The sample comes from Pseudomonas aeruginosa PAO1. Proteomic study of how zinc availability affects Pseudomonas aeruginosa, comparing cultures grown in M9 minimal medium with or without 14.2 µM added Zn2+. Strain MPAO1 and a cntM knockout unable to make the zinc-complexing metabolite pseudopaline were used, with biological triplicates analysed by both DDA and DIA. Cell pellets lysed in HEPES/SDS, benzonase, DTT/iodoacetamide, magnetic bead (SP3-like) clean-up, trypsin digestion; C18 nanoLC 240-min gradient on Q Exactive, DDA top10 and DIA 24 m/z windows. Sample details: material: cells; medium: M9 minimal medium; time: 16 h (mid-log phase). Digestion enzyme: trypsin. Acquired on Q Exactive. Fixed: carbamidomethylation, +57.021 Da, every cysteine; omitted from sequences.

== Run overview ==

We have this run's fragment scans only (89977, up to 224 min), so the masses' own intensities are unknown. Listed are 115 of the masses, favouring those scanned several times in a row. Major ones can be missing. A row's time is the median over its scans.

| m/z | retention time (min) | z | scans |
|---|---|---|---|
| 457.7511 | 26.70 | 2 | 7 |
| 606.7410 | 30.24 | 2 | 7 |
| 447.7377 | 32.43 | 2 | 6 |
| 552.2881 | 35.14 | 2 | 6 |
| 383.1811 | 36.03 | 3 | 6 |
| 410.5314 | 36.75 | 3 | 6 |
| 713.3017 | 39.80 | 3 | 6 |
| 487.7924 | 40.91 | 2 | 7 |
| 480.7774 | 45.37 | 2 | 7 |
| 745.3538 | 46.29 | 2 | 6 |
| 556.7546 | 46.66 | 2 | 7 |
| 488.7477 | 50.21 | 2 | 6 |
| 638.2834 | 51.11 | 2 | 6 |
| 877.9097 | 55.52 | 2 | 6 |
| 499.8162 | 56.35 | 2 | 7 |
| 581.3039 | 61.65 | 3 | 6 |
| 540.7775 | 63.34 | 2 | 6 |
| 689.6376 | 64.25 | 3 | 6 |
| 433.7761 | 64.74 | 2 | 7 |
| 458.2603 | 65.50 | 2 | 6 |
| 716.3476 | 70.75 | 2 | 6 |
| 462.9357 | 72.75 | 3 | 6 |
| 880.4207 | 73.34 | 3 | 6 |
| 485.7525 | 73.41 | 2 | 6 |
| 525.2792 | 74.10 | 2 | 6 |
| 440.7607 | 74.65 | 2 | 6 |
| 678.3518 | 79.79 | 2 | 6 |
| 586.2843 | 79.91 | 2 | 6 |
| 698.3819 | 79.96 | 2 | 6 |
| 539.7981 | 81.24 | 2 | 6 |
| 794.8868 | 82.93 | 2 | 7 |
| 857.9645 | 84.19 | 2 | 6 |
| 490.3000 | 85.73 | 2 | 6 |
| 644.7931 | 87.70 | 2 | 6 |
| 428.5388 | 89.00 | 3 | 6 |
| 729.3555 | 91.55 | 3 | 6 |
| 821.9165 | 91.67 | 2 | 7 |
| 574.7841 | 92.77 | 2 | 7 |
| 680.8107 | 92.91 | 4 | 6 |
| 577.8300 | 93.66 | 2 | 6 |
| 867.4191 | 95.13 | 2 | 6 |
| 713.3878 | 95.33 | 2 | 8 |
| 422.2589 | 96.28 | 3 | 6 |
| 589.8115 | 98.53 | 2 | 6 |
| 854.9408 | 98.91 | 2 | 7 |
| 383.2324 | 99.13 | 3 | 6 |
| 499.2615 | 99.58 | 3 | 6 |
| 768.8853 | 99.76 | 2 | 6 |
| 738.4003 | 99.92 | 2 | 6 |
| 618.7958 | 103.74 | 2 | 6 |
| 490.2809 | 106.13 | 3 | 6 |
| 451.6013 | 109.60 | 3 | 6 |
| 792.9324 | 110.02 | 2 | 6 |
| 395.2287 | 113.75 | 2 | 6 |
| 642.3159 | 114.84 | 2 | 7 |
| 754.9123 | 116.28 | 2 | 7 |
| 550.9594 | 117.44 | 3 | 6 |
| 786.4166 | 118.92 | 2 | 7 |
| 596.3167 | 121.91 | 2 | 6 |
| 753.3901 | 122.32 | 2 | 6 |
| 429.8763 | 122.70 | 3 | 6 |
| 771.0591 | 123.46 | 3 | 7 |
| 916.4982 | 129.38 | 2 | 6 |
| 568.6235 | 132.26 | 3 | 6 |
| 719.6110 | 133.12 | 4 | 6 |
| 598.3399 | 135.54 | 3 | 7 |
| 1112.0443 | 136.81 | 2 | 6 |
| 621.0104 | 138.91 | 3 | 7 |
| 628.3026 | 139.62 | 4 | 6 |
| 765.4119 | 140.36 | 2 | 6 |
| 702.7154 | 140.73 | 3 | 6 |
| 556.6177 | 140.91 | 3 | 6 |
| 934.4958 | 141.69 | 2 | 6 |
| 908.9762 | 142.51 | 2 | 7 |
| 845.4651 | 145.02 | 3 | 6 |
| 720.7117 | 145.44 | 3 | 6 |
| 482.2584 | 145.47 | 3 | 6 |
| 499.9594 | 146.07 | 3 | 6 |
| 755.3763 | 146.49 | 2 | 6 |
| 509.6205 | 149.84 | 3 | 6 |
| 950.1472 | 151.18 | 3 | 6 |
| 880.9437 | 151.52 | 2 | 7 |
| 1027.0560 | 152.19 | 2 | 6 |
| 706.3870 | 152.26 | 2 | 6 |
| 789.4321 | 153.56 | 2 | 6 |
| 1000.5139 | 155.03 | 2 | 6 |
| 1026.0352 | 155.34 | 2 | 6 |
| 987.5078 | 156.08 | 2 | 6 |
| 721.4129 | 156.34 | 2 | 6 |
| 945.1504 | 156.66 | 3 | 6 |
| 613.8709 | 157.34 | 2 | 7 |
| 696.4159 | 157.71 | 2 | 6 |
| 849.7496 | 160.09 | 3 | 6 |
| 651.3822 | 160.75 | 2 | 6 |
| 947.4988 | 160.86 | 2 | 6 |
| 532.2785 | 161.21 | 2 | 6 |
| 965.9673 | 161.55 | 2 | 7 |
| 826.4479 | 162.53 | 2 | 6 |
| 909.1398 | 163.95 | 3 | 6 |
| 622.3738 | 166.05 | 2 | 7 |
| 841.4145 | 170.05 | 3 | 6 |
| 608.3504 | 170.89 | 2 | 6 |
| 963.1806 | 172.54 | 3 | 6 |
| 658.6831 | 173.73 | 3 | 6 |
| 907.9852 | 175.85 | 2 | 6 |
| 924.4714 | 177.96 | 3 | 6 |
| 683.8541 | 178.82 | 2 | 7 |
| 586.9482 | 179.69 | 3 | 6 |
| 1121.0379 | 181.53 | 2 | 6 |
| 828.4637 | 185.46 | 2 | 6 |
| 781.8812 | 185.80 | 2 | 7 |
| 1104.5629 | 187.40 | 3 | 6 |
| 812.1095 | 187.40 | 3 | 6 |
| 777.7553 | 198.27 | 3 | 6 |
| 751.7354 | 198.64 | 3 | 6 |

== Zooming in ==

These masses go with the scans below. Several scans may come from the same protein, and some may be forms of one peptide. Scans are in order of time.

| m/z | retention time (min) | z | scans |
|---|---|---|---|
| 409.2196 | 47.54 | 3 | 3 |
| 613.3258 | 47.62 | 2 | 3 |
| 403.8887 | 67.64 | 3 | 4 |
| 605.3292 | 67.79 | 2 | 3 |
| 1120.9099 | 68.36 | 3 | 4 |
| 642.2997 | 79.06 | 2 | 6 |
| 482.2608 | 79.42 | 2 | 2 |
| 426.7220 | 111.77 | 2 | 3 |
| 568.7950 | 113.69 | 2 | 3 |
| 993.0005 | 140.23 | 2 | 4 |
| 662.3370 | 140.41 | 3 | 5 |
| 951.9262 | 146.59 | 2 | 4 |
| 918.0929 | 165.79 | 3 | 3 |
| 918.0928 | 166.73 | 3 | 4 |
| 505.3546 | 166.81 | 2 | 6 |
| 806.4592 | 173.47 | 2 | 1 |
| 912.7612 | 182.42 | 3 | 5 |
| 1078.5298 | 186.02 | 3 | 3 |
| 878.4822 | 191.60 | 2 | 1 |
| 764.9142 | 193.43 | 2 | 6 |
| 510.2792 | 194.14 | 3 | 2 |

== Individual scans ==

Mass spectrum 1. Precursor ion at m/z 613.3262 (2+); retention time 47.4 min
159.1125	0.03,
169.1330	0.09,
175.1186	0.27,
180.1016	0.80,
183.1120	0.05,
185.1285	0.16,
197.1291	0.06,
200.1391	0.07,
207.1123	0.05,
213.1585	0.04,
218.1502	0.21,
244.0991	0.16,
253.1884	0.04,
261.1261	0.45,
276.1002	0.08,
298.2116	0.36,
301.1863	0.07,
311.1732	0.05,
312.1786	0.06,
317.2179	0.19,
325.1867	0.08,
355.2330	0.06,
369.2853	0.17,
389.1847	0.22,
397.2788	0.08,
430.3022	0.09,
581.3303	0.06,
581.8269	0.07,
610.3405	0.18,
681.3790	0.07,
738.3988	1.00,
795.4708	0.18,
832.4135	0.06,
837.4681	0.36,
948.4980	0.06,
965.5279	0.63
Identified fragments: y1 175.1186; y2 312.1786; y5 610.3405; y6 681.3790; y7 738.3988; y8 837.4681; y9 965.5279; b2 261.1261; b3 389.1847; y9-NH3 948.4980; b2-CH4SO 197.1291; b3-CH4SO 325.1867; precursor-CH4SO²⁺ 581.3303; M[Oxidation]Q internal 276.1002; precursor-CH4SO²⁺+i 581.8269
Leading candidate: LM[Oxidation]QVGAANLHR
Confidence: near certain
Source protein: Dihydrolipoyllysine-residue acetyltransferase component of pyruvate dehydrogenase complex (aceF, Q59638)

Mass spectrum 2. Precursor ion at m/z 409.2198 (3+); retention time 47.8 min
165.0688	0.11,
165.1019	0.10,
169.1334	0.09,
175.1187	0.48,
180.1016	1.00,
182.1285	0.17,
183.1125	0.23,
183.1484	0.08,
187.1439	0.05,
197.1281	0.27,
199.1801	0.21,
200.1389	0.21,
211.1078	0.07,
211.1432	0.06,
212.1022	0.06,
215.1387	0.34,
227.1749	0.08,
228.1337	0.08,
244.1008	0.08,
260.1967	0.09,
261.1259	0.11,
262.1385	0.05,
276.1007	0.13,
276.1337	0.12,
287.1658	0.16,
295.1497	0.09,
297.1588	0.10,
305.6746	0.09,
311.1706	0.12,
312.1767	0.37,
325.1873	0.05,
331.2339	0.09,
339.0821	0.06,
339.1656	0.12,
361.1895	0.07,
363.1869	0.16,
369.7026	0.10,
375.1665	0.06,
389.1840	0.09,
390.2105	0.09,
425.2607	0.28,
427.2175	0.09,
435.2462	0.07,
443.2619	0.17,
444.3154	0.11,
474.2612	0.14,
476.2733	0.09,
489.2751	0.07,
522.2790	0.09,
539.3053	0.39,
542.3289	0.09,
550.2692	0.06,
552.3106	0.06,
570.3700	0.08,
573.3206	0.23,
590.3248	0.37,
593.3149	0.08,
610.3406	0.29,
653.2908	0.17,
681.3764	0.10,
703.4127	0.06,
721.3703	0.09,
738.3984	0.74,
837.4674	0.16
The same neutral mass as scan 1, at another charge and at about the same time. Recurring here: that scan's b2, b3, y1, y2, y5, y6, y7 and y8.
Identified fragments: y1 175.1187; y2 312.1767; y3 425.2607; y4 539.3053; y5 610.3406; y5²⁺ 305.6746; y6 681.3764; y7 738.3984; y7²⁺ 369.7026; y8 837.4674; b2 261.1259; b3 389.1840; y2-NH3 295.1497; y4-NH3 522.2790; y5-NH3 593.3149; y5-NH3²⁺ 297.1588; y7-NH3 721.3703; b2-CH4SO 197.1281; b3-CH4SO 325.1873; b6-CH4SO 552.3106; a3 361.1895; VGA internal 228.1337; M[Oxidation]QV internal 375.1665
Leading candidate: LM[Oxidation]QVGAANLHR
Confidence: near certain
Source protein: Dihydrolipoyllysine-residue acetyltransferase component of pyruvate dehydrogenase complex (aceF, Q59638)

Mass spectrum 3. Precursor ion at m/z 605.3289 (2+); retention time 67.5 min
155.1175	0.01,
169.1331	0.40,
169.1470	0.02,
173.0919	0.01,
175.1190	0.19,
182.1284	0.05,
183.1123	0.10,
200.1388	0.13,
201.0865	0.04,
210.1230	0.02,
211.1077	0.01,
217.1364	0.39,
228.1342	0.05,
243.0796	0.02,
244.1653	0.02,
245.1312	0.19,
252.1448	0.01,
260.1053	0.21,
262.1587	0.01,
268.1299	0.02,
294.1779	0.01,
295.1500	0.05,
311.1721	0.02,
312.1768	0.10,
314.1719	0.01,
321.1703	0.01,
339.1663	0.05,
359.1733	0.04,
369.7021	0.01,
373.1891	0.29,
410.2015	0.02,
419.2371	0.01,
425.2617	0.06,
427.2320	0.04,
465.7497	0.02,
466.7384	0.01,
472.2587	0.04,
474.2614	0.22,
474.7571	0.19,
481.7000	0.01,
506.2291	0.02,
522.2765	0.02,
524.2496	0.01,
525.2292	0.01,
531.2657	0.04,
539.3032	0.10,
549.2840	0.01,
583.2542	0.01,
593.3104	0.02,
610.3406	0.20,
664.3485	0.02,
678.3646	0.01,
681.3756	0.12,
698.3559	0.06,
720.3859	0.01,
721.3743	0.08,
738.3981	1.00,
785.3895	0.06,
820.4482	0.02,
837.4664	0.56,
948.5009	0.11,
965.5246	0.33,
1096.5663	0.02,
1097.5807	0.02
Relative to scan 2, the neutral mass is about 15.99 Da lighter. The peaks in common include that scan's y2, y3, y4, y5, y6, y7, y7²⁺ and y8. Shifted by that mass: that scan's b2 to 245.1312, b3 to 373.1891.
Identified fragments: y1 175.1190; y2 312.1768; y3 425.2617; y4 539.3032; y5 610.3406; y6 681.3756; y7 738.3981; y7²⁺ 369.7021; y8 837.4664; y8²⁺ 419.2371; y9 965.5246; y10 1096.5663; b2 245.1312; b3 373.1891; b4 472.2587; b8 785.3895; y2-NH3 295.1500; y4-NH3 522.2765; y5-NH3 593.3104; y6-NH3 664.3485; y7-NH3 721.3743; y9-NH3 948.5009; y9-NH3²⁺ 474.7571; a2 217.1364; QV-CO internal 200.1388; QV internal 228.1342; MQ internal 260.1053; MQV internal 359.1733
Leading candidate: LMQVGAANLHR
Confidence: near certain
Source protein: Dihydrolipoyllysine-residue acetyltransferase component of pyruvate dehydrogenase complex (aceF, Q59638)

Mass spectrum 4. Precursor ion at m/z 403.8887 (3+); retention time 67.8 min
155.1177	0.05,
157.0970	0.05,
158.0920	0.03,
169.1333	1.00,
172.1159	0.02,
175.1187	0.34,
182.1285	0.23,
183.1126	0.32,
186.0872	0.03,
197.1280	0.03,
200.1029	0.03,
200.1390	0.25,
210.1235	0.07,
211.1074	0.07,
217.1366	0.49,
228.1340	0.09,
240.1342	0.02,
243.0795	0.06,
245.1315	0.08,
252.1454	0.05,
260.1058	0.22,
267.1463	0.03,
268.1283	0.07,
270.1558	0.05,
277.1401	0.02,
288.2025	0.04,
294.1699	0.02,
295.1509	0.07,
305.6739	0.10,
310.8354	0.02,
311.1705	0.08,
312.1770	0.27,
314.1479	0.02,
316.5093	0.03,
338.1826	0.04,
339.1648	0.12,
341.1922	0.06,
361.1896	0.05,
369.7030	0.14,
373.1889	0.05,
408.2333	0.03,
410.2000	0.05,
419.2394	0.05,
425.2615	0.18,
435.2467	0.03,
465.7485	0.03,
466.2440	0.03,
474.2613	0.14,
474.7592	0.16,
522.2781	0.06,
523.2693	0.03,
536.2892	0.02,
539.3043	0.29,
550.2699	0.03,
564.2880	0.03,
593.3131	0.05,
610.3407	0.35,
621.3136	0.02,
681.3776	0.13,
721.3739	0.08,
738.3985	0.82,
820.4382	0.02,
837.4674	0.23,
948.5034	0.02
Same neutral mass as scan 3, at another charge and at about the same time. The peaks in common include scan 3's y3, y4, y5, y6, y7, y7²⁺, y8 and y8²⁺.
Identified fragments: y1 175.1187; y2 312.1770; y3 425.2615; y4 539.3043; y4²⁺ 270.1558; y5 610.3407; y5²⁺ 305.6739; y6 681.3776; y6²⁺ 341.1922; y7 738.3985; y7²⁺ 369.7030; y8 837.4674; y8²⁺ 419.2394; b2 245.1315; b3 373.1889; y1-NH3 158.0920; y2-NH3 295.1509; y3-NH3 408.2333; y4-NH3 522.2781; y5-NH3 593.3131; y7-NH3 721.3739; y7-NH3²⁺ 361.1896; y8-NH3 820.4382; y9-NH3 948.5034; a2 217.1366; VG internal 157.0970; AN internal 186.0872; GAA internal 200.1029; QV-CO internal 200.1390; QV internal 228.1340; MQ internal 260.1058; GAAN internal 314.1479
Leading candidate: LMQVGAANLHR
Confidence: near certain
Source protein: Dihydrolipoyllysine-residue acetyltransferase component of pyruvate dehydrogenase complex (aceF, Q59638)

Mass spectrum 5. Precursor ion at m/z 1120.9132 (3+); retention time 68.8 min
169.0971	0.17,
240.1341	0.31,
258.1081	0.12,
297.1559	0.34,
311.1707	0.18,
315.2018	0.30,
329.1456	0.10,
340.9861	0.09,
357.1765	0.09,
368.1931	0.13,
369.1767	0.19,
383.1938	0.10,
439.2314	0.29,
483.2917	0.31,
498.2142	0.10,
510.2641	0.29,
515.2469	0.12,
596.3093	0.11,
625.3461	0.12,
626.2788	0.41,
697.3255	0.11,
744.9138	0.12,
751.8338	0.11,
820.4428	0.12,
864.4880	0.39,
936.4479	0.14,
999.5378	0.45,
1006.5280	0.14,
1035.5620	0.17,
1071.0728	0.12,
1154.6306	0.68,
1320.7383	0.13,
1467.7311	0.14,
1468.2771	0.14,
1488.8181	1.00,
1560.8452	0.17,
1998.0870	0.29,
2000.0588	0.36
Identified fragments: y3 315.2018; y5 483.2917; y10 864.4880; y13²⁺ 625.3461; y14 1320.7383; y16 1488.8181; y16²⁺ 744.9138; y22 1998.0870; y22²⁺ 999.5378; y26²⁺ 1154.6306; b4 357.1765; b7 596.3093; AP internal 169.0971; AAP internal 240.1341; EQ internal 258.1081; QPA internal 297.1559; AAPA internal 311.1707; AEQ internal 329.1456; QPAA internal 368.1931; PAAE internal 369.1767; PAQAA internal 439.2314; PAQAAA internal 510.2641; PAAEEQ internal 626.2788
Leading candidate: VEGAAPAAEEQPAAAPAQAAAPAAEQKPAAAAPAPAK
Confidence: very likely
Source protein: Dihydrolipoyllysine-residue acetyltransferase component of pyruvate dehydrogenase complex (aceF, Q59638)

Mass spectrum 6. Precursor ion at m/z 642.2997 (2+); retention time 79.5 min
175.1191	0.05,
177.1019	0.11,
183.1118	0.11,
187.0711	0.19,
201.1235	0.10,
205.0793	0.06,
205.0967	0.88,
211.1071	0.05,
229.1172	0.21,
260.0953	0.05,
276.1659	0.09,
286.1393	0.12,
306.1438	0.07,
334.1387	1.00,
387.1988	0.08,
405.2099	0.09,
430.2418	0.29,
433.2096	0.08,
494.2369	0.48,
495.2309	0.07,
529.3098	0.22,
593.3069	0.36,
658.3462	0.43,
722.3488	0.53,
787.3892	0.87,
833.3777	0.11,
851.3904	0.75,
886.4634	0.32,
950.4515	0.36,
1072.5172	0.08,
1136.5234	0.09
Identified fragments: y1 175.1191; y2 276.1659; y4 494.2369; y5 593.3069; y6 722.3488; y7 851.3904; y8 950.4515; y10 1136.5234; b2 205.0967; b3 334.1387; b4 433.2096; y4-CH4SO 430.2418; y5-CH4SO 529.3098; y6-CH4SO 658.3462; y7-CH4SO 787.3892; y7-H2O 833.3777; y8-CH4SO 886.4634; y10-CH4SO 1072.5172; a2 177.1019; a3 306.1438; a4 405.2099; GE internal 187.0711; EV-CO internal 201.1235; EV-H2O internal 211.1071; EV internal 229.1172; GEV internal 286.1393
Leading candidate: FGEVEEVAM[Oxidation]TR
Confidence: near certain
Source protein: Dihydrolipoyllysine-residue acetyltransferase component of pyruvate dehydrogenase complex (aceF, Q59638)

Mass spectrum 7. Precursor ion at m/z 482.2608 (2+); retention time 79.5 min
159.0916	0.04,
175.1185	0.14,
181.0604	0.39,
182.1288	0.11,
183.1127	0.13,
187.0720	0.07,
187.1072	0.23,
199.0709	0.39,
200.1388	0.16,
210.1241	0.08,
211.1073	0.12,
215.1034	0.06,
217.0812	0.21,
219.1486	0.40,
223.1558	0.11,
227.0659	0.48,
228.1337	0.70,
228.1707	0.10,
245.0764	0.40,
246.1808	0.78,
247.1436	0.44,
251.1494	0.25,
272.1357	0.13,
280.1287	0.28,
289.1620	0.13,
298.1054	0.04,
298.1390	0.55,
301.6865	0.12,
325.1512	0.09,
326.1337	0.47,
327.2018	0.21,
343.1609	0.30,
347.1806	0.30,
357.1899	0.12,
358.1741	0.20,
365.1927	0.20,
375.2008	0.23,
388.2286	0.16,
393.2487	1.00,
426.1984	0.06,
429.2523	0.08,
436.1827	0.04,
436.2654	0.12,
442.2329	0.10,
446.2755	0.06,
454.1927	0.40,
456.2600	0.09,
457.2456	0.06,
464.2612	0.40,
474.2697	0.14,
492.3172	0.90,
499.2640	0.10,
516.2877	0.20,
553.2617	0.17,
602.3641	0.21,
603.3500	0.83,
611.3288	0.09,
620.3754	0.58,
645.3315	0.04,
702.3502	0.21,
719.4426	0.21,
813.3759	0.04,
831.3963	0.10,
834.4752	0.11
Identified fragments: y2 246.1808; y3 393.2487; y4 492.3172; y5 620.3754; y6 719.4426; y7 834.4752; b2 245.0764; y2-H2O 228.1707; y5-NH3 603.3500; b2-H2O 227.0659; b3-H2O 326.1337; b4-H2O 454.1927; b5-H2O 553.2617; a2 217.0812; DV-CO internal 187.1072; VQ-CO internal 200.1388; DV internal 215.1034; VF-CO internal 219.1486; VQ internal 228.1337; VF internal 247.1436; VQV internal 327.2018; DVQ internal 343.1609; QVF internal 375.2008; VQVF internal 474.2697
Leading candidate: EDVQVFVK
Confidence: near certain
Source protein: Dihydrolipoyllysine-residue acetyltransferase component of pyruvate dehydrogenase complex (aceF, Q59638)
Probably mixed in: HLNVFEGEQVNR (3+), giving y1 175.1185; b2 251.1494; y2 289.1620; b3 365.1927; y3 388.2286; b4 464.2612; y4 516.2877; b5 611.3288; y5 645.3315; y6 702.3502; y7 831.3963

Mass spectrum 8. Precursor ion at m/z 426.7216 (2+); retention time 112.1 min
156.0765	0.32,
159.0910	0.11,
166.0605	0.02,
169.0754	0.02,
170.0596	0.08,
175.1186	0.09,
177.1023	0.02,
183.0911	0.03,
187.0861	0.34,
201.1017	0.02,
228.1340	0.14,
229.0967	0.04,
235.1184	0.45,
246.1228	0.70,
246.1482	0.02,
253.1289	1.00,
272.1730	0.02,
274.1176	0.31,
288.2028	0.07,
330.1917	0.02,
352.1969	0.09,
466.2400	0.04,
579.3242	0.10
Identified fragments: y1 156.0765; y2 253.1289; y3 352.1969; y4 466.2400; y5 579.3242; b2 274.1176; y2-H2O 235.1184; a2 246.1228; LN internal 228.1340; Imm-W 159.0910
Leading candidate: SWLNVPH
Confidence: near certain
Source protein: Dihydrolipoyllysine-residue acetyltransferase component of pyruvate dehydrogenase complex (aceF, Q59638)

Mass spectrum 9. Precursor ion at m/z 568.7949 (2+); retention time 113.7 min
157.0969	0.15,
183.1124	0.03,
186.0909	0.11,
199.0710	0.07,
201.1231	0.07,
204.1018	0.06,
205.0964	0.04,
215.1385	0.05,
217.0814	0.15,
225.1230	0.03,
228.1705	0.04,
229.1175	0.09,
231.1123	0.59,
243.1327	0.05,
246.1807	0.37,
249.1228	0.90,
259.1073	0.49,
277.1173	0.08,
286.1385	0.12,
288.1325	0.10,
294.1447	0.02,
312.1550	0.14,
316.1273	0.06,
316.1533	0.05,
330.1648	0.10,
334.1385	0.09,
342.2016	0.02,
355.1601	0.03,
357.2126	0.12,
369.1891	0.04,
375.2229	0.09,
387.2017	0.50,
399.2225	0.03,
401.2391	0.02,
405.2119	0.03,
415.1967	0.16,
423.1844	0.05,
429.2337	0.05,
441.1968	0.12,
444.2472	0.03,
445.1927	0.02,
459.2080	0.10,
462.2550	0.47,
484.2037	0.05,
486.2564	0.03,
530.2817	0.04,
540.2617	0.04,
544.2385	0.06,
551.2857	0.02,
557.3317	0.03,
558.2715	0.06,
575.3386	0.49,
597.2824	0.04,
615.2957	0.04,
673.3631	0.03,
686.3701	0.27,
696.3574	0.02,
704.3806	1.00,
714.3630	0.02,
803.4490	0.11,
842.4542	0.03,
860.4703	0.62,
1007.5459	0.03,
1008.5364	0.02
Identified fragments: y2 246.1807; y3 375.2229; y4 462.2550; y5 575.3386; y6 704.3806; y7 803.4490; y8 860.4703; y9 1007.5459; b2 277.1173; b3 334.1385; y2-H2O 228.1705; y3-H2O 357.2126; y4-H2O 444.2472; y5-H2O 557.3317; y6-H2O 686.3701; y8-H2O 842.4542; b2-H2O 259.1073; b3-H2O 316.1273; b4-H2O 415.1967; b5-H2O 544.2385; a2 249.1228; GV internal 157.0969; LS-H2O internal 183.1124; SE-H2O internal 199.0710; LS internal 201.1231; FG internal 205.0964; EL-CO internal 215.1385; SE internal 217.0814; EL-H2O internal 225.1230; VE internal 229.1175; EL internal 243.1327; GVE internal 286.1385; ELS-H2O internal 312.1550; ELS internal 330.1648; VEL internal 342.2016; GVEL internal 399.2225; VELS internal 429.2337; ELSE internal 459.2080
Leading candidate: EFGVELSEVK
Confidence: near certain
Source protein: Dihydrolipoyllysine-residue acetyltransferase component of pyruvate dehydrogenase complex (aceF, Q59638)

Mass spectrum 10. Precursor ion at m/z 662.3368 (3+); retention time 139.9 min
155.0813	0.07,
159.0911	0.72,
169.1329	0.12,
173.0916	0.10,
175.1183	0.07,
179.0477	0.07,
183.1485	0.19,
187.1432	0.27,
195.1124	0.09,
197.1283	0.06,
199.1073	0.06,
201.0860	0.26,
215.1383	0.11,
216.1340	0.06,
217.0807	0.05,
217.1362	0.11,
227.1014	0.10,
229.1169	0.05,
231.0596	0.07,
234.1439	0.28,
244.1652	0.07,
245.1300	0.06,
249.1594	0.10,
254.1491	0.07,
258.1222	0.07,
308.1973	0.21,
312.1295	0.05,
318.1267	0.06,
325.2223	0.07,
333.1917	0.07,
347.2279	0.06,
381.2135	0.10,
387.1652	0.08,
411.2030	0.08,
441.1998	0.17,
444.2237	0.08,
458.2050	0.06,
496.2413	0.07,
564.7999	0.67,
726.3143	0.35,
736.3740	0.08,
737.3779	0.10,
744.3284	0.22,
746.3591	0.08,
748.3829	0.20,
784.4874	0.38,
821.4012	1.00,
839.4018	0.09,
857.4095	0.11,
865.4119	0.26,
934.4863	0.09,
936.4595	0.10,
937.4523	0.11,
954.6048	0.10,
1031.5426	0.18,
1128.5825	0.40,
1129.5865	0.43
Identified fragments: y2 234.1439; y3 381.2135; y4 496.2413; y7 821.4012; y7²⁺ 411.2030; y8 934.4863; y9 1031.5426; y10 1128.5825; y10²⁺ 564.7999; b11 744.3284; b12 857.4095; y2-H2O 216.1340; b5-H2O 312.1295; b11-H2O 726.3143; b12-H2O 839.4018; b13-H2O 936.4595; AT-H2O internal 155.0813; AT internal 173.0916; PP internal 195.1124; PE-CO internal 199.1073; PE internal 227.1014; EV internal 229.1169; IPP internal 308.1973; PEVD internal 441.1998; y10+i 1129.5865
Leading candidate: SGGAGATGGAGIPPIPEVDFSK
Confidence: very likely
Source protein: Dihydrolipoyllysine-residue acetyltransferase component of pyruvate dehydrogenase complex (aceF, Q59638)

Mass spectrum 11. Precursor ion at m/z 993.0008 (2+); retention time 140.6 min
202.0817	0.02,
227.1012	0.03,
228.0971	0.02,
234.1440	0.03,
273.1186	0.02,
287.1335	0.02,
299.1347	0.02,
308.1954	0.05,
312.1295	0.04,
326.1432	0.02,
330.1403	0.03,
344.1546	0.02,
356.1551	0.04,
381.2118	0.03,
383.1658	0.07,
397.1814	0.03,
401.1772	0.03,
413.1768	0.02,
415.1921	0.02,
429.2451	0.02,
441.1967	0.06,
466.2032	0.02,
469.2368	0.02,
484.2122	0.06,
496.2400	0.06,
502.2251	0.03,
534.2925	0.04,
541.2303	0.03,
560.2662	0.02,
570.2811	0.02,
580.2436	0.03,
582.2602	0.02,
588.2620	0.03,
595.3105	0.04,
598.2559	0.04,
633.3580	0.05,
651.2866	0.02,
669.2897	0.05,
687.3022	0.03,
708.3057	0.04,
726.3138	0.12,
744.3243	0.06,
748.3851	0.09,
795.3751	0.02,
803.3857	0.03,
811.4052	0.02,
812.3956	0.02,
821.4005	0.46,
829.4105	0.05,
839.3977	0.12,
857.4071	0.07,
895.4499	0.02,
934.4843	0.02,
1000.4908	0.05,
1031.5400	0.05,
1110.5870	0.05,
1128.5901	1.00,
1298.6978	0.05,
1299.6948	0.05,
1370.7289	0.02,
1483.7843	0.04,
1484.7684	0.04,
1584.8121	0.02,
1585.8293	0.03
Same neutral mass as scan 10, at another charge. The peaks in common include scan 10's b12, y2, y3, y4, y7, y8, y9 and y10.
Identified fragments: y2 234.1440; y3 381.2118; y4 496.2400; y5 595.3105; y7 821.4005; y8 934.4843; y9 1031.5400; y10 1128.5901; y12 1298.6978; y15 1483.7843; y16 1584.8121; b3 202.0817; b4 273.1186; b5 330.1403; b6 401.1772; b7 502.2251; b10 687.3022; b11 744.3243; b12 857.4071; y7-H2O 803.3857; y10-H2O 1110.5870; b5-H2O 312.1295; b6-H2O 383.1658; b7-H2O 484.2122; b8-H2O 541.2303; b9-H2O 598.2559; b10-H2O 669.2897; b11-H2O 726.3138; b12-H2O 839.3977; a12 829.4105; PE internal 227.1012; GATG internal 287.1335; IPP internal 308.1954; PEVD internal 441.1967; PPIPE internal 534.2925; PEVDF internal 588.2620; PPIPEV internal 633.3580; y12+i 1299.6948
Leading candidate: SGGAGATGGAGIPPIPEVDFSK
Confidence: near certain
Source protein: Dihydrolipoyllysine-residue acetyltransferase component of pyruvate dehydrogenase complex (aceF, Q59638)

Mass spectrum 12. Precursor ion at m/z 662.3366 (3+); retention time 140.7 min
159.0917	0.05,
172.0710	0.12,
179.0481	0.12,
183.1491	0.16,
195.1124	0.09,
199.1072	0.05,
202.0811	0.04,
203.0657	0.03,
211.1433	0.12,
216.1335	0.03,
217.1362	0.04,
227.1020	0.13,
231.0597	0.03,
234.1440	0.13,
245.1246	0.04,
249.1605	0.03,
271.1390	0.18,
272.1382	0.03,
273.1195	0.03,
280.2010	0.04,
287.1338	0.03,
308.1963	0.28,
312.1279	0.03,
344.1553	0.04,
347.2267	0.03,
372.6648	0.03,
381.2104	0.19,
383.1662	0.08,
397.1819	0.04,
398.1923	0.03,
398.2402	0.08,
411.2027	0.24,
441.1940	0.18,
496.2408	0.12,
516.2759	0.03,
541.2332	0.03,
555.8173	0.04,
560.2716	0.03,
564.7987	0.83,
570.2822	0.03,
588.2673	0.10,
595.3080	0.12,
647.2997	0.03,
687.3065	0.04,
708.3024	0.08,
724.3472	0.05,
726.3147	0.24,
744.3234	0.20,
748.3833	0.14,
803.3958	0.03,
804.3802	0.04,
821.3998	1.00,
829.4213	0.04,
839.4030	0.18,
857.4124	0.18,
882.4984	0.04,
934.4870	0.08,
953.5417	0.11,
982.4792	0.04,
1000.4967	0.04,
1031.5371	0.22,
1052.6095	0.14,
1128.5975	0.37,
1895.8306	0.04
Same precursor as scan 10. Shared peaks include scan 10's y3, y4, y7, y7²⁺, y8, y9, y10 and y10²⁺.
Identified fragments: y2 234.1440; y3 381.2104; y4 496.2408; y5 595.3080; y6 724.3472; y7 821.3998; y7²⁺ 411.2027; y8 934.4870; y9 1031.5371; y9²⁺ 516.2759; y10 1128.5975; y10²⁺ 564.7987; b3 202.0811; b4 273.1195; b10 687.3065; b11 744.3234; b12 857.4124; y2-H2O 216.1335; y7-H2O 803.3958; y7-NH3 804.3802; b5-H2O 312.1279; b6-H2O 383.1662; b8-H2O 541.2332; b11-H2O 726.3147; b12-H2O 839.4030; a4 245.1246; IP-CO internal 183.1491; PP internal 195.1124; PE-CO internal 199.1072; IP internal 211.1433; PE internal 227.1020; GATG internal 287.1338; IPP internal 308.1963; PEVD internal 441.1940; PEVDF internal 588.2673
Leading candidate: SGGAGATGGAGIPPIPEVDFSK
Confidence: near certain
Source protein: Dihydrolipoyllysine-residue acetyltransferase component of pyruvate dehydrogenase complex (aceF, Q59638)

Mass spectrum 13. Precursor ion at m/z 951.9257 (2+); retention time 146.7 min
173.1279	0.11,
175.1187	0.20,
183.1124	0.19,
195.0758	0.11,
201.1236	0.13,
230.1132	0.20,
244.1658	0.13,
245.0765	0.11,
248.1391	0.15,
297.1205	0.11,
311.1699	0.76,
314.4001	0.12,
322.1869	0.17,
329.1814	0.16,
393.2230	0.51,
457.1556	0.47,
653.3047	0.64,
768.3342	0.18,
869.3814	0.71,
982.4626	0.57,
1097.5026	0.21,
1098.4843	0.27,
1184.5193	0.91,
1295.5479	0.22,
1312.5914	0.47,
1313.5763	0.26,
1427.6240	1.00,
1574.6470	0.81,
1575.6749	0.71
Identified fragments: y1 175.1187; y2 322.1869; y3 393.2230; y5 653.3047; y6 768.3342; y7 869.3814; y8 982.4626; y9 1097.5026; y10 1184.5193; y11 1312.5914; y12 1427.6240; b2 201.1236; b3 329.1814; y11-NH3 1295.5479; b2-H2O 183.1124; b3-H2O 311.1699; a2 173.1279; TQ internal 230.1132
Leading candidate: VTQFDQSDITDMEAFR
Confidence: near certain
Source protein: Dihydrolipoyllysine-residue acetyltransferase component of pyruvate dehydrogenase complex (aceF, Q59638)

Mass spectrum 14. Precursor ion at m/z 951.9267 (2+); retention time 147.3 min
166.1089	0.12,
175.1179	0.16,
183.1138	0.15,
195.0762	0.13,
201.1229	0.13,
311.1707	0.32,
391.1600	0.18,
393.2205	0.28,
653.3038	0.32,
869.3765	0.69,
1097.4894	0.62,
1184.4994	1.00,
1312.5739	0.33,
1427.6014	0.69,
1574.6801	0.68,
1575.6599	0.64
The same precursor as scan 13. Shared peaks include scan 13's b2, y1, y3, y5, y7, y9, y11 and y12.
Identified fragments: y1 175.1179; y3 393.2205; y5 653.3038; y7 869.3765; y9 1097.4894; y11 1312.5739; y12 1427.6014; y13 1574.6801; b2 201.1229; b2-H2O 183.1138; b3-H2O 311.1707; QFD internal 391.1600
Leading candidate: VTQFDQSDITDMEAFR
Confidence: near certain
Source protein: Dihydrolipoyllysine-residue acetyltransferase component of pyruvate dehydrogenase complex (aceF, Q59638)

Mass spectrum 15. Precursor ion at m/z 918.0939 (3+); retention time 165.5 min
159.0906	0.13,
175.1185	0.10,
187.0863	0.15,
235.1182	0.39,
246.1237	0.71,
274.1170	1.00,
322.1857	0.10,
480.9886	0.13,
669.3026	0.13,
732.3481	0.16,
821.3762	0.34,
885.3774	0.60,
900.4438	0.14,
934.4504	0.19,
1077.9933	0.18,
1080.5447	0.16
Identified fragments: y1 175.1185; y2 322.1857; y5 669.3026; y7 885.3774; b2 274.1170; b16²⁺ 934.4504; y7-CH4SO 821.3762; a2 246.1237; PH internal 235.1182; Imm-W 159.0906
Leading candidate: SWLNVPHVTQFDQSDITDM[Oxidation]EAFR
Confidence: toss-up
Source protein: Dihydrolipoyllysine-residue acetyltransferase component of pyruvate dehydrogenase complex (aceF, Q59638), if the peptide is right

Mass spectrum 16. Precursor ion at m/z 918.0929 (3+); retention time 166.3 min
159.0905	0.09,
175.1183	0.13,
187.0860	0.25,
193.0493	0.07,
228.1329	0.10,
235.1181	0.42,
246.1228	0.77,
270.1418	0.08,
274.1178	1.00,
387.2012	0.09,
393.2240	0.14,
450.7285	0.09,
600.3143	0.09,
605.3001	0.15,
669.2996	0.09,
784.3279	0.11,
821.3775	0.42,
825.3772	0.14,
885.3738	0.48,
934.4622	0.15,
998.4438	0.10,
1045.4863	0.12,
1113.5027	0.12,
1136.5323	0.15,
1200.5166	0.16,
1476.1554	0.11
Identified fragments: y1 175.1183; y3 393.2240; y5 669.2996; y6 784.3279; y7 885.3738; y10 1200.5166; b2 274.1178; b3 387.2012; b5 600.3143; y5-CH4SO 605.3001; y7-CH4SO 821.3775; y8-CH4SO 934.4622; a2 246.1228; LN internal 228.1329; PH internal 235.1181; Imm-W 159.0905
Leading candidate: SWLNVPHVTQFDQSDITDM[Oxidation]EAFR
Confidence: near certain
Source protein: Dihydrolipoyllysine-residue acetyltransferase component of pyruvate dehydrogenase complex (aceF, Q59638)

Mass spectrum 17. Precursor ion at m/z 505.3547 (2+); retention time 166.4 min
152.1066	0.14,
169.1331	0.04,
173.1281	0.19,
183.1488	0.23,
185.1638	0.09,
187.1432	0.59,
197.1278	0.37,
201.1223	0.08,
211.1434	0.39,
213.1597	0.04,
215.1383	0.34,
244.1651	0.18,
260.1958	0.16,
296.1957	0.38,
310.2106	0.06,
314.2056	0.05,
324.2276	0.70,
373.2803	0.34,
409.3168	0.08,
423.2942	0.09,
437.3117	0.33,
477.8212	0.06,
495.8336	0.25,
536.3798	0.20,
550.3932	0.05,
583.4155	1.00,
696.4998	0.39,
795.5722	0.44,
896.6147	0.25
Identified fragments: y2 260.1958; y3 373.2803; y5 583.4155; y6 696.4998; y7 795.5722; y8 896.6147; b2 215.1383; b3 314.2056; b2-H2O 197.1278; b3-H2O 296.1957; a2 187.1432; TV-CO internal 173.1281; LP-CO internal 183.1488; VL-CO internal 185.1638; TV internal 201.1223; LP internal 211.1434; VL internal 213.1597; VLP internal 310.2106; LPI internal 324.2276; VLPI internal 423.2942; LPIL internal 437.3117
Leading candidate: LTVLPILLK
Confidence: near certain
Source protein: Dihydrolipoyllysine-residue acetyltransferase component of pyruvate dehydrogenase complex (aceF, Q59638)

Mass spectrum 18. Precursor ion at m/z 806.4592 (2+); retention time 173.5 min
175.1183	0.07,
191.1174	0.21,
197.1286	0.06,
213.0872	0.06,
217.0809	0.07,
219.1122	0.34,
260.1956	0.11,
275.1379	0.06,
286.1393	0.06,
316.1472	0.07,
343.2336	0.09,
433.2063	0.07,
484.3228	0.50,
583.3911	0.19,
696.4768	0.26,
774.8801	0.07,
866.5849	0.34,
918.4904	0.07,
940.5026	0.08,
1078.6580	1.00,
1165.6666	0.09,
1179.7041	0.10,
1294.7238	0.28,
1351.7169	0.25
Identified fragments: y1 175.1183; y4 484.3228; y5 583.3911; y6 696.4768; y8 866.5849; y10 1078.6580; y11 1179.7041; y12 1294.7238; b2 219.1122; b4 433.2063; a2 191.1174; VP internal 197.1286; PD internal 213.0872; DT internal 217.0809; AVD internal 286.1393; VDT internal 316.1472
Leading candidate: FAVDTPDGLLVPVIR
Confidence: near certain
Source protein: Dihydrolipoyllysine-residue acetyltransferase component of pyruvate dehydrogenase complex (aceF, Q59638)

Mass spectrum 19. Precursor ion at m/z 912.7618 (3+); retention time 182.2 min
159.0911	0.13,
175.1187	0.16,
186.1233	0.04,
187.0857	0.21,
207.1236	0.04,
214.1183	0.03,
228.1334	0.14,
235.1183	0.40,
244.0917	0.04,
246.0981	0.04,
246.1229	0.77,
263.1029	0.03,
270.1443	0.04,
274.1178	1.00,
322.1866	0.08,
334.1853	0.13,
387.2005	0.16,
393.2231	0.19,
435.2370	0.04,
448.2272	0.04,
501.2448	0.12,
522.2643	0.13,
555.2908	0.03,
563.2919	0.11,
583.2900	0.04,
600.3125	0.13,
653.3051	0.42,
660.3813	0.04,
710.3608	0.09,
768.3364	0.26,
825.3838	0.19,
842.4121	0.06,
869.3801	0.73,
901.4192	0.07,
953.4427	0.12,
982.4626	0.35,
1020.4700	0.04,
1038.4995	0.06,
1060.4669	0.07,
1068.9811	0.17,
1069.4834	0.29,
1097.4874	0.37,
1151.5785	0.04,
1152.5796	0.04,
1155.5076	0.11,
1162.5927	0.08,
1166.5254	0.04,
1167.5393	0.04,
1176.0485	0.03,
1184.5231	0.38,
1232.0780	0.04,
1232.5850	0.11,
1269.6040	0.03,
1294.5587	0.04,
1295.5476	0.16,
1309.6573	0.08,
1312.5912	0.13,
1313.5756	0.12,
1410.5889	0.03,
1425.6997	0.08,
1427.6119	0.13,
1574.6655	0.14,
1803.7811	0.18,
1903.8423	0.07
Against scan 16, this peptide measures about 15.99 Da lighter. Recurring here: that scan's b2, b3, b5, y1 and y3. Shifted by that mass: that scan's y5 to 653.3051, y6 to 768.3364, y7 to 869.3801, y10 to 1184.5231.
Identified fragments: y1 175.1187; y2 322.1866; y3 393.2231; y4 522.2643; y5 653.3051; y6 768.3364; y7 869.3801; y8 982.4626; y9 1097.4874; y10 1184.5231; y11 1312.5912; y12 1427.6119; y13 1574.6655; y15 1803.7811; y17²⁺ 1020.4700; y18²⁺ 1068.9811; y21²⁺ 1232.0780; b2 274.1178; b3 387.2005; b4 501.2448; b5 600.3125; b10 1162.5927; b11 1309.6573; y10-H2O 1166.5254; y11-H2O 1294.5587; y11-NH3 1295.5476; y12-NH3 1410.5889; y18-NH3²⁺ 1060.4669; b5-NH3 583.2900; a2 246.1229; NV-CO internal 186.1233; PH-CO internal 207.1236; NV internal 214.1183; LN internal 228.1334; PH internal 235.1183; DQ internal 244.0917; FD internal 263.1029; VPH internal 334.1853; PHVT internal 435.2370; NVPH internal 448.2272; PHVTQ internal 563.2919; PHVTQF internal 710.3608; Imm-W 159.0911; y18²⁺+i 1069.4834; y21²⁺+i 1232.5850
Leading candidate: SWLNVPHVTQFDQSDITDMEAFR
Confidence: near certain
Source protein: Dihydrolipoyllysine-residue acetyltransferase component of pyruvate dehydrogenase complex (aceF, Q59638)

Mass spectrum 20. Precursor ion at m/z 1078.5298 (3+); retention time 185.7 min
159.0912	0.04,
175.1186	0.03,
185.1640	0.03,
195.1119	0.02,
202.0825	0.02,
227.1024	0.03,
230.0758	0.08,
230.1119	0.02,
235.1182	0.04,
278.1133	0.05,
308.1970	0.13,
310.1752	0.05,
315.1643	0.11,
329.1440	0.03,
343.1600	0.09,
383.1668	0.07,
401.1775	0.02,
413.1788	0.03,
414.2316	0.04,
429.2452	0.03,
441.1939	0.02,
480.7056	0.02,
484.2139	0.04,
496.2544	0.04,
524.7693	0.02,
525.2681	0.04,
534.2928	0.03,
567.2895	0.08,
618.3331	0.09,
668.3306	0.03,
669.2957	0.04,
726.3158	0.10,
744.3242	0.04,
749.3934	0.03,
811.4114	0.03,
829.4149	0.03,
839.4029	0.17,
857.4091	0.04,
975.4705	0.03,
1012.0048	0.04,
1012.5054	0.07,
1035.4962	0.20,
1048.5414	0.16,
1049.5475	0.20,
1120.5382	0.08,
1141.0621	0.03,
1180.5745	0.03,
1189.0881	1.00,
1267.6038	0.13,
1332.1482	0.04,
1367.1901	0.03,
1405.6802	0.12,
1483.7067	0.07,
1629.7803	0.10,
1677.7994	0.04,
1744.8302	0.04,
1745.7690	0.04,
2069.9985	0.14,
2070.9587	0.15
Against scan 10, the neutral mass is about 1248.58 Da heavier. The peaks in common include scan 10's b11 and b12. Shifted by that mass, divided by the ion's charge: that scan's y3 to 1629.7803 (y14 here), y4 to 1744.8302 (y15 here), y7 to 2069.9985 (y18 here), y7²⁺ to 1035.4962 (y18²⁺ here), y10²⁺ to 1189.0881 (y21²⁺ here).
Identified fragments: y1 175.1186; y10 1120.5382; y11 1267.6038; y14 1629.7803; y15 1744.8302; y18 2069.9985; y18²⁺ 1035.4962; y21²⁺ 1189.0881; b3 202.0825; b6 401.1775; b11 744.3242; b12 857.4091; y21-NH3²⁺ 1180.5745; b6-H2O 383.1668; b7-H2O 484.2139; b10-H2O 669.2957; b11-H2O 726.3158; b12-H2O 839.4029; b22-NH3²⁺ 975.4705; b23-H2O²⁺ 1048.5414; b30-NH3²⁺ 1405.6802; a12 829.4149; PP internal 195.1119; PE internal 227.1024; GAT internal 230.1119; IPP internal 308.1970; PPIPE internal 534.2928
Leading candidate: SGGAGATGGAGIPPIPEVDFSKFGEVEEVAMTR
Confidence: very likely
Source protein: Dihydrolipoyllysine-residue acetyltransferase component of pyruvate dehydrogenase complex (aceF, Q59638)

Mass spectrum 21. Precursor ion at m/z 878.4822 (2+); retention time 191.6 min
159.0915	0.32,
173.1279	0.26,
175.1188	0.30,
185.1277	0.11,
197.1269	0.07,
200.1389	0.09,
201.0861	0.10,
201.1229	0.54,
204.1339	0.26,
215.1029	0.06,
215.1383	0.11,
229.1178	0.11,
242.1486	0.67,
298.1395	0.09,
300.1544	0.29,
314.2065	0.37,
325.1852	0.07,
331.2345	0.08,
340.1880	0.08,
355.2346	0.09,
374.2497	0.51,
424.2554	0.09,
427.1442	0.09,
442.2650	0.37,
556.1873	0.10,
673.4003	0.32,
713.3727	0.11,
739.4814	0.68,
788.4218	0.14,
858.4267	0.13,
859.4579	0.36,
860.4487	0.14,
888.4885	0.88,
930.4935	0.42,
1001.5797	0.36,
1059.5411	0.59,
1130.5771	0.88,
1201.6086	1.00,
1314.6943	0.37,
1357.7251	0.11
Identified fragments: y1 175.1188; y3 374.2497; y6 673.4003; y7 788.4218; y8 859.4579; y9 930.4935; y10 1059.5411; y11 1130.5771; y12 1201.6086; y13 1314.6943; b2 201.1229; b3 314.2065; b4 442.2650; y14-NH3²⁺ 713.3727; b4-H2O 424.2554; a2 173.1279; LA internal 185.1277; KA internal 200.1389; AE internal 201.0861; DL internal 229.1178; LQ internal 242.1486; ADL internal 300.1544; LLQ internal 355.2346
Leading candidate: SLLQLAAEAADLADKAR
Confidence: near certain
Source protein: Dihydrolipoyllysine-residue acetyltransferase component of pyruvate dehydrogenase complex (aceF, Q59638)

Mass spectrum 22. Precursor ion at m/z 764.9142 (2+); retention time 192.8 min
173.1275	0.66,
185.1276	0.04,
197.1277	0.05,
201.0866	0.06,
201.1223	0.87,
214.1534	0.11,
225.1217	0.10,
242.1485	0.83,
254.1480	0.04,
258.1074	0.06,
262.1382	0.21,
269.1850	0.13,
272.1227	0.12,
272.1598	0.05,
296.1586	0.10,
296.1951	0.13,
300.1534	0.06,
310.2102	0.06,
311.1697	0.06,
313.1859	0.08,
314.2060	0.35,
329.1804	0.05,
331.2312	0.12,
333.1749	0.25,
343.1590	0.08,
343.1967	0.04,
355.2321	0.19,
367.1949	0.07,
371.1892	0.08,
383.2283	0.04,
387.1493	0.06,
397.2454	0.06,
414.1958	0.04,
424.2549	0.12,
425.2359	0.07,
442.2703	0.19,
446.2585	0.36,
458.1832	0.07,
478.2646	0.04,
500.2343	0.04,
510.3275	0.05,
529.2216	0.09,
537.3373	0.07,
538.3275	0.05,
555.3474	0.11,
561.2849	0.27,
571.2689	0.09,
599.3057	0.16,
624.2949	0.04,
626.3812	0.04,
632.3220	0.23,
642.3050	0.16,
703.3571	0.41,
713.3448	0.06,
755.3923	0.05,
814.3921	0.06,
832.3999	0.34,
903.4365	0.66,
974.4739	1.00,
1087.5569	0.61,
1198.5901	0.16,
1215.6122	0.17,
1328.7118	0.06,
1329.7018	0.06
Against scan 21, the neutral mass is about 227.14 Da lighter. Shared peaks include that scan's b2 and b3. Moved by the same mass: that scan's y6 to 446.2585 (y4 here), y7 to 561.2849 (y5 here), y8 to 632.3220 (y6 here), y9 to 703.3571 (y7 here), y10 to 832.3999 (y8 here).
Identified fragments: y2 262.1382; y3 333.1749; y4 446.2585; y5 561.2849; y6 632.3220; y7 703.3571; y8 832.3999; y9 903.4365; y10 974.4739; y11 1087.5569; y12 1215.6122; b2 201.1223; b3 314.2060; b5 555.3474; b6 626.3812; y8-H2O 814.3921; y12-NH3 1198.5901; y12-H2O²⁺ 599.3057; b3-H2O 296.1951; b4-H2O 424.2549; b4-NH3 425.2359; b5-H2O 537.3373; a2 173.1275; LA internal 185.1276; AE internal 201.0866; LQ-CO internal 214.1534; LQ internal 242.1485; AAD internal 258.1074; AAE internal 272.1227; ADL internal 300.1534; QLA internal 313.1859; AAEA internal 343.1590; LLQ internal 355.2321; AADL internal 371.1892; EAAD internal 387.1493
Leading candidate: SLLQLAAEAADLADK
Confidence: near certain
Source protein: Dihydrolipoyllysine-residue acetyltransferase component of pyruvate dehydrogenase complex (aceF, Q59638)

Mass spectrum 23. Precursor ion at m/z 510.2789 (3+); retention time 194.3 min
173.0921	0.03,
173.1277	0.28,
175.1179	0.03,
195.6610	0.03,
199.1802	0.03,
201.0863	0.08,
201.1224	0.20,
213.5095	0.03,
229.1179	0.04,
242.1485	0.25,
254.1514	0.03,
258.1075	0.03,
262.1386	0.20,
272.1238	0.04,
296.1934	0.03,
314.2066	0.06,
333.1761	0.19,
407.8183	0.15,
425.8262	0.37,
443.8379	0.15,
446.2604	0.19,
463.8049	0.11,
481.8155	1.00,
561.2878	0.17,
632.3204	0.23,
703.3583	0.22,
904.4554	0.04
The same neutral mass as scan 22, in a different charge state, but 2 min later. Recurring here: scan 22's b2, b3, y2, y3, y4, y5, y6 and y7.
Identified fragments: y2 262.1386; y3 333.1761; y4 446.2604; y5 561.2878; y6 632.3204; y7 703.3583; b2 201.1224; b3 314.2066; b3-H2O 296.1934; a2 173.1277; AE-CO internal 173.0921; AE internal 201.0863; DL internal 229.1179; LQ internal 242.1485; AAD internal 258.1075; AAE internal 272.1238
Leading candidate: SLLQLAAEAADLADK
Confidence: near certain
Source protein: Dihydrolipoyllysine-residue acetyltransferase component of pyruvate dehydrogenase complex (aceF, Q59638)

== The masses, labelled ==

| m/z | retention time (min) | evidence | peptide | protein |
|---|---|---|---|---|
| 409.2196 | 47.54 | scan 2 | LM[Oxidation]QVGAANLHR | aceF |
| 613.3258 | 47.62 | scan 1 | LM[Oxidation]QVGAANLHR | aceF |
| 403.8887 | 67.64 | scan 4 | LMQVGAANLHR | aceF |
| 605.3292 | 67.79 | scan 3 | LMQVGAANLHR | aceF |
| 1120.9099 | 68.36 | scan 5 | VEGAAPAAEEQPAAAPAQAAAPAAEQKPAAAAPAPAK | aceF |
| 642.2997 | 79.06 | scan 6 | FGEVEEVAM[Oxidation]TR | aceF |
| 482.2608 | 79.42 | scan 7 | EDVQVFVK | aceF |
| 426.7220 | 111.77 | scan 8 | SWLNVPH | aceF |
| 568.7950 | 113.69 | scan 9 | EFGVELSEVK | aceF |
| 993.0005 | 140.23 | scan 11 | SGGAGATGGAGIPPIPEVDFSK | aceF |
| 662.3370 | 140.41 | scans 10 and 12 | SGGAGATGGAGIPPIPEVDFSK | aceF |
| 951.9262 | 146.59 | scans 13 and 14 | VTQFDQSDITDMEAFR | aceF |
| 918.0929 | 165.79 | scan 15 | SWLNVPHVTQFDQSDITDM[Oxidation]EAFR (uncertain) | aceF, if the peptide is right |
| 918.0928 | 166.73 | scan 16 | SWLNVPHVTQFDQSDITDM[Oxidation]EAFR | aceF |
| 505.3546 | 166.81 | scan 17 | LTVLPILLK | aceF |
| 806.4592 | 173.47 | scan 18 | FAVDTPDGLLVPVIR | aceF |
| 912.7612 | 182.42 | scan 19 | SWLNVPHVTQFDQSDITDMEAFR | aceF |
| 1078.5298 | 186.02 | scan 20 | SGGAGATGGAGIPPIPEVDFSKFGEVEEVAMTR | aceF |
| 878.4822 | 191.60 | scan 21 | SLLQLAAEAADLADKAR | aceF |
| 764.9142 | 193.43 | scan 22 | SLLQLAAEAADLADK | aceF |
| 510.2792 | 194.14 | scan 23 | SLLQLAAEAADLADK | aceF |

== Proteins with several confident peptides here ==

- Scans 1, 2, 3, 4, 5, 6, 7, 8, 9, 10, 11, 12, 13, 14, 16, 17, 18, 19, 20, 21, 22 and 23: 14 peptides of Dihydrolipoyllysine-residue acetyltransferase component of pyruvate dehydrogenase complex (aceF, Q59638). These scans cover residues 194-230, 259-268, 279-286, 294-360, 374-382, 415-429 and 435-451 of its 547 residues. Scan 15 may belong here too.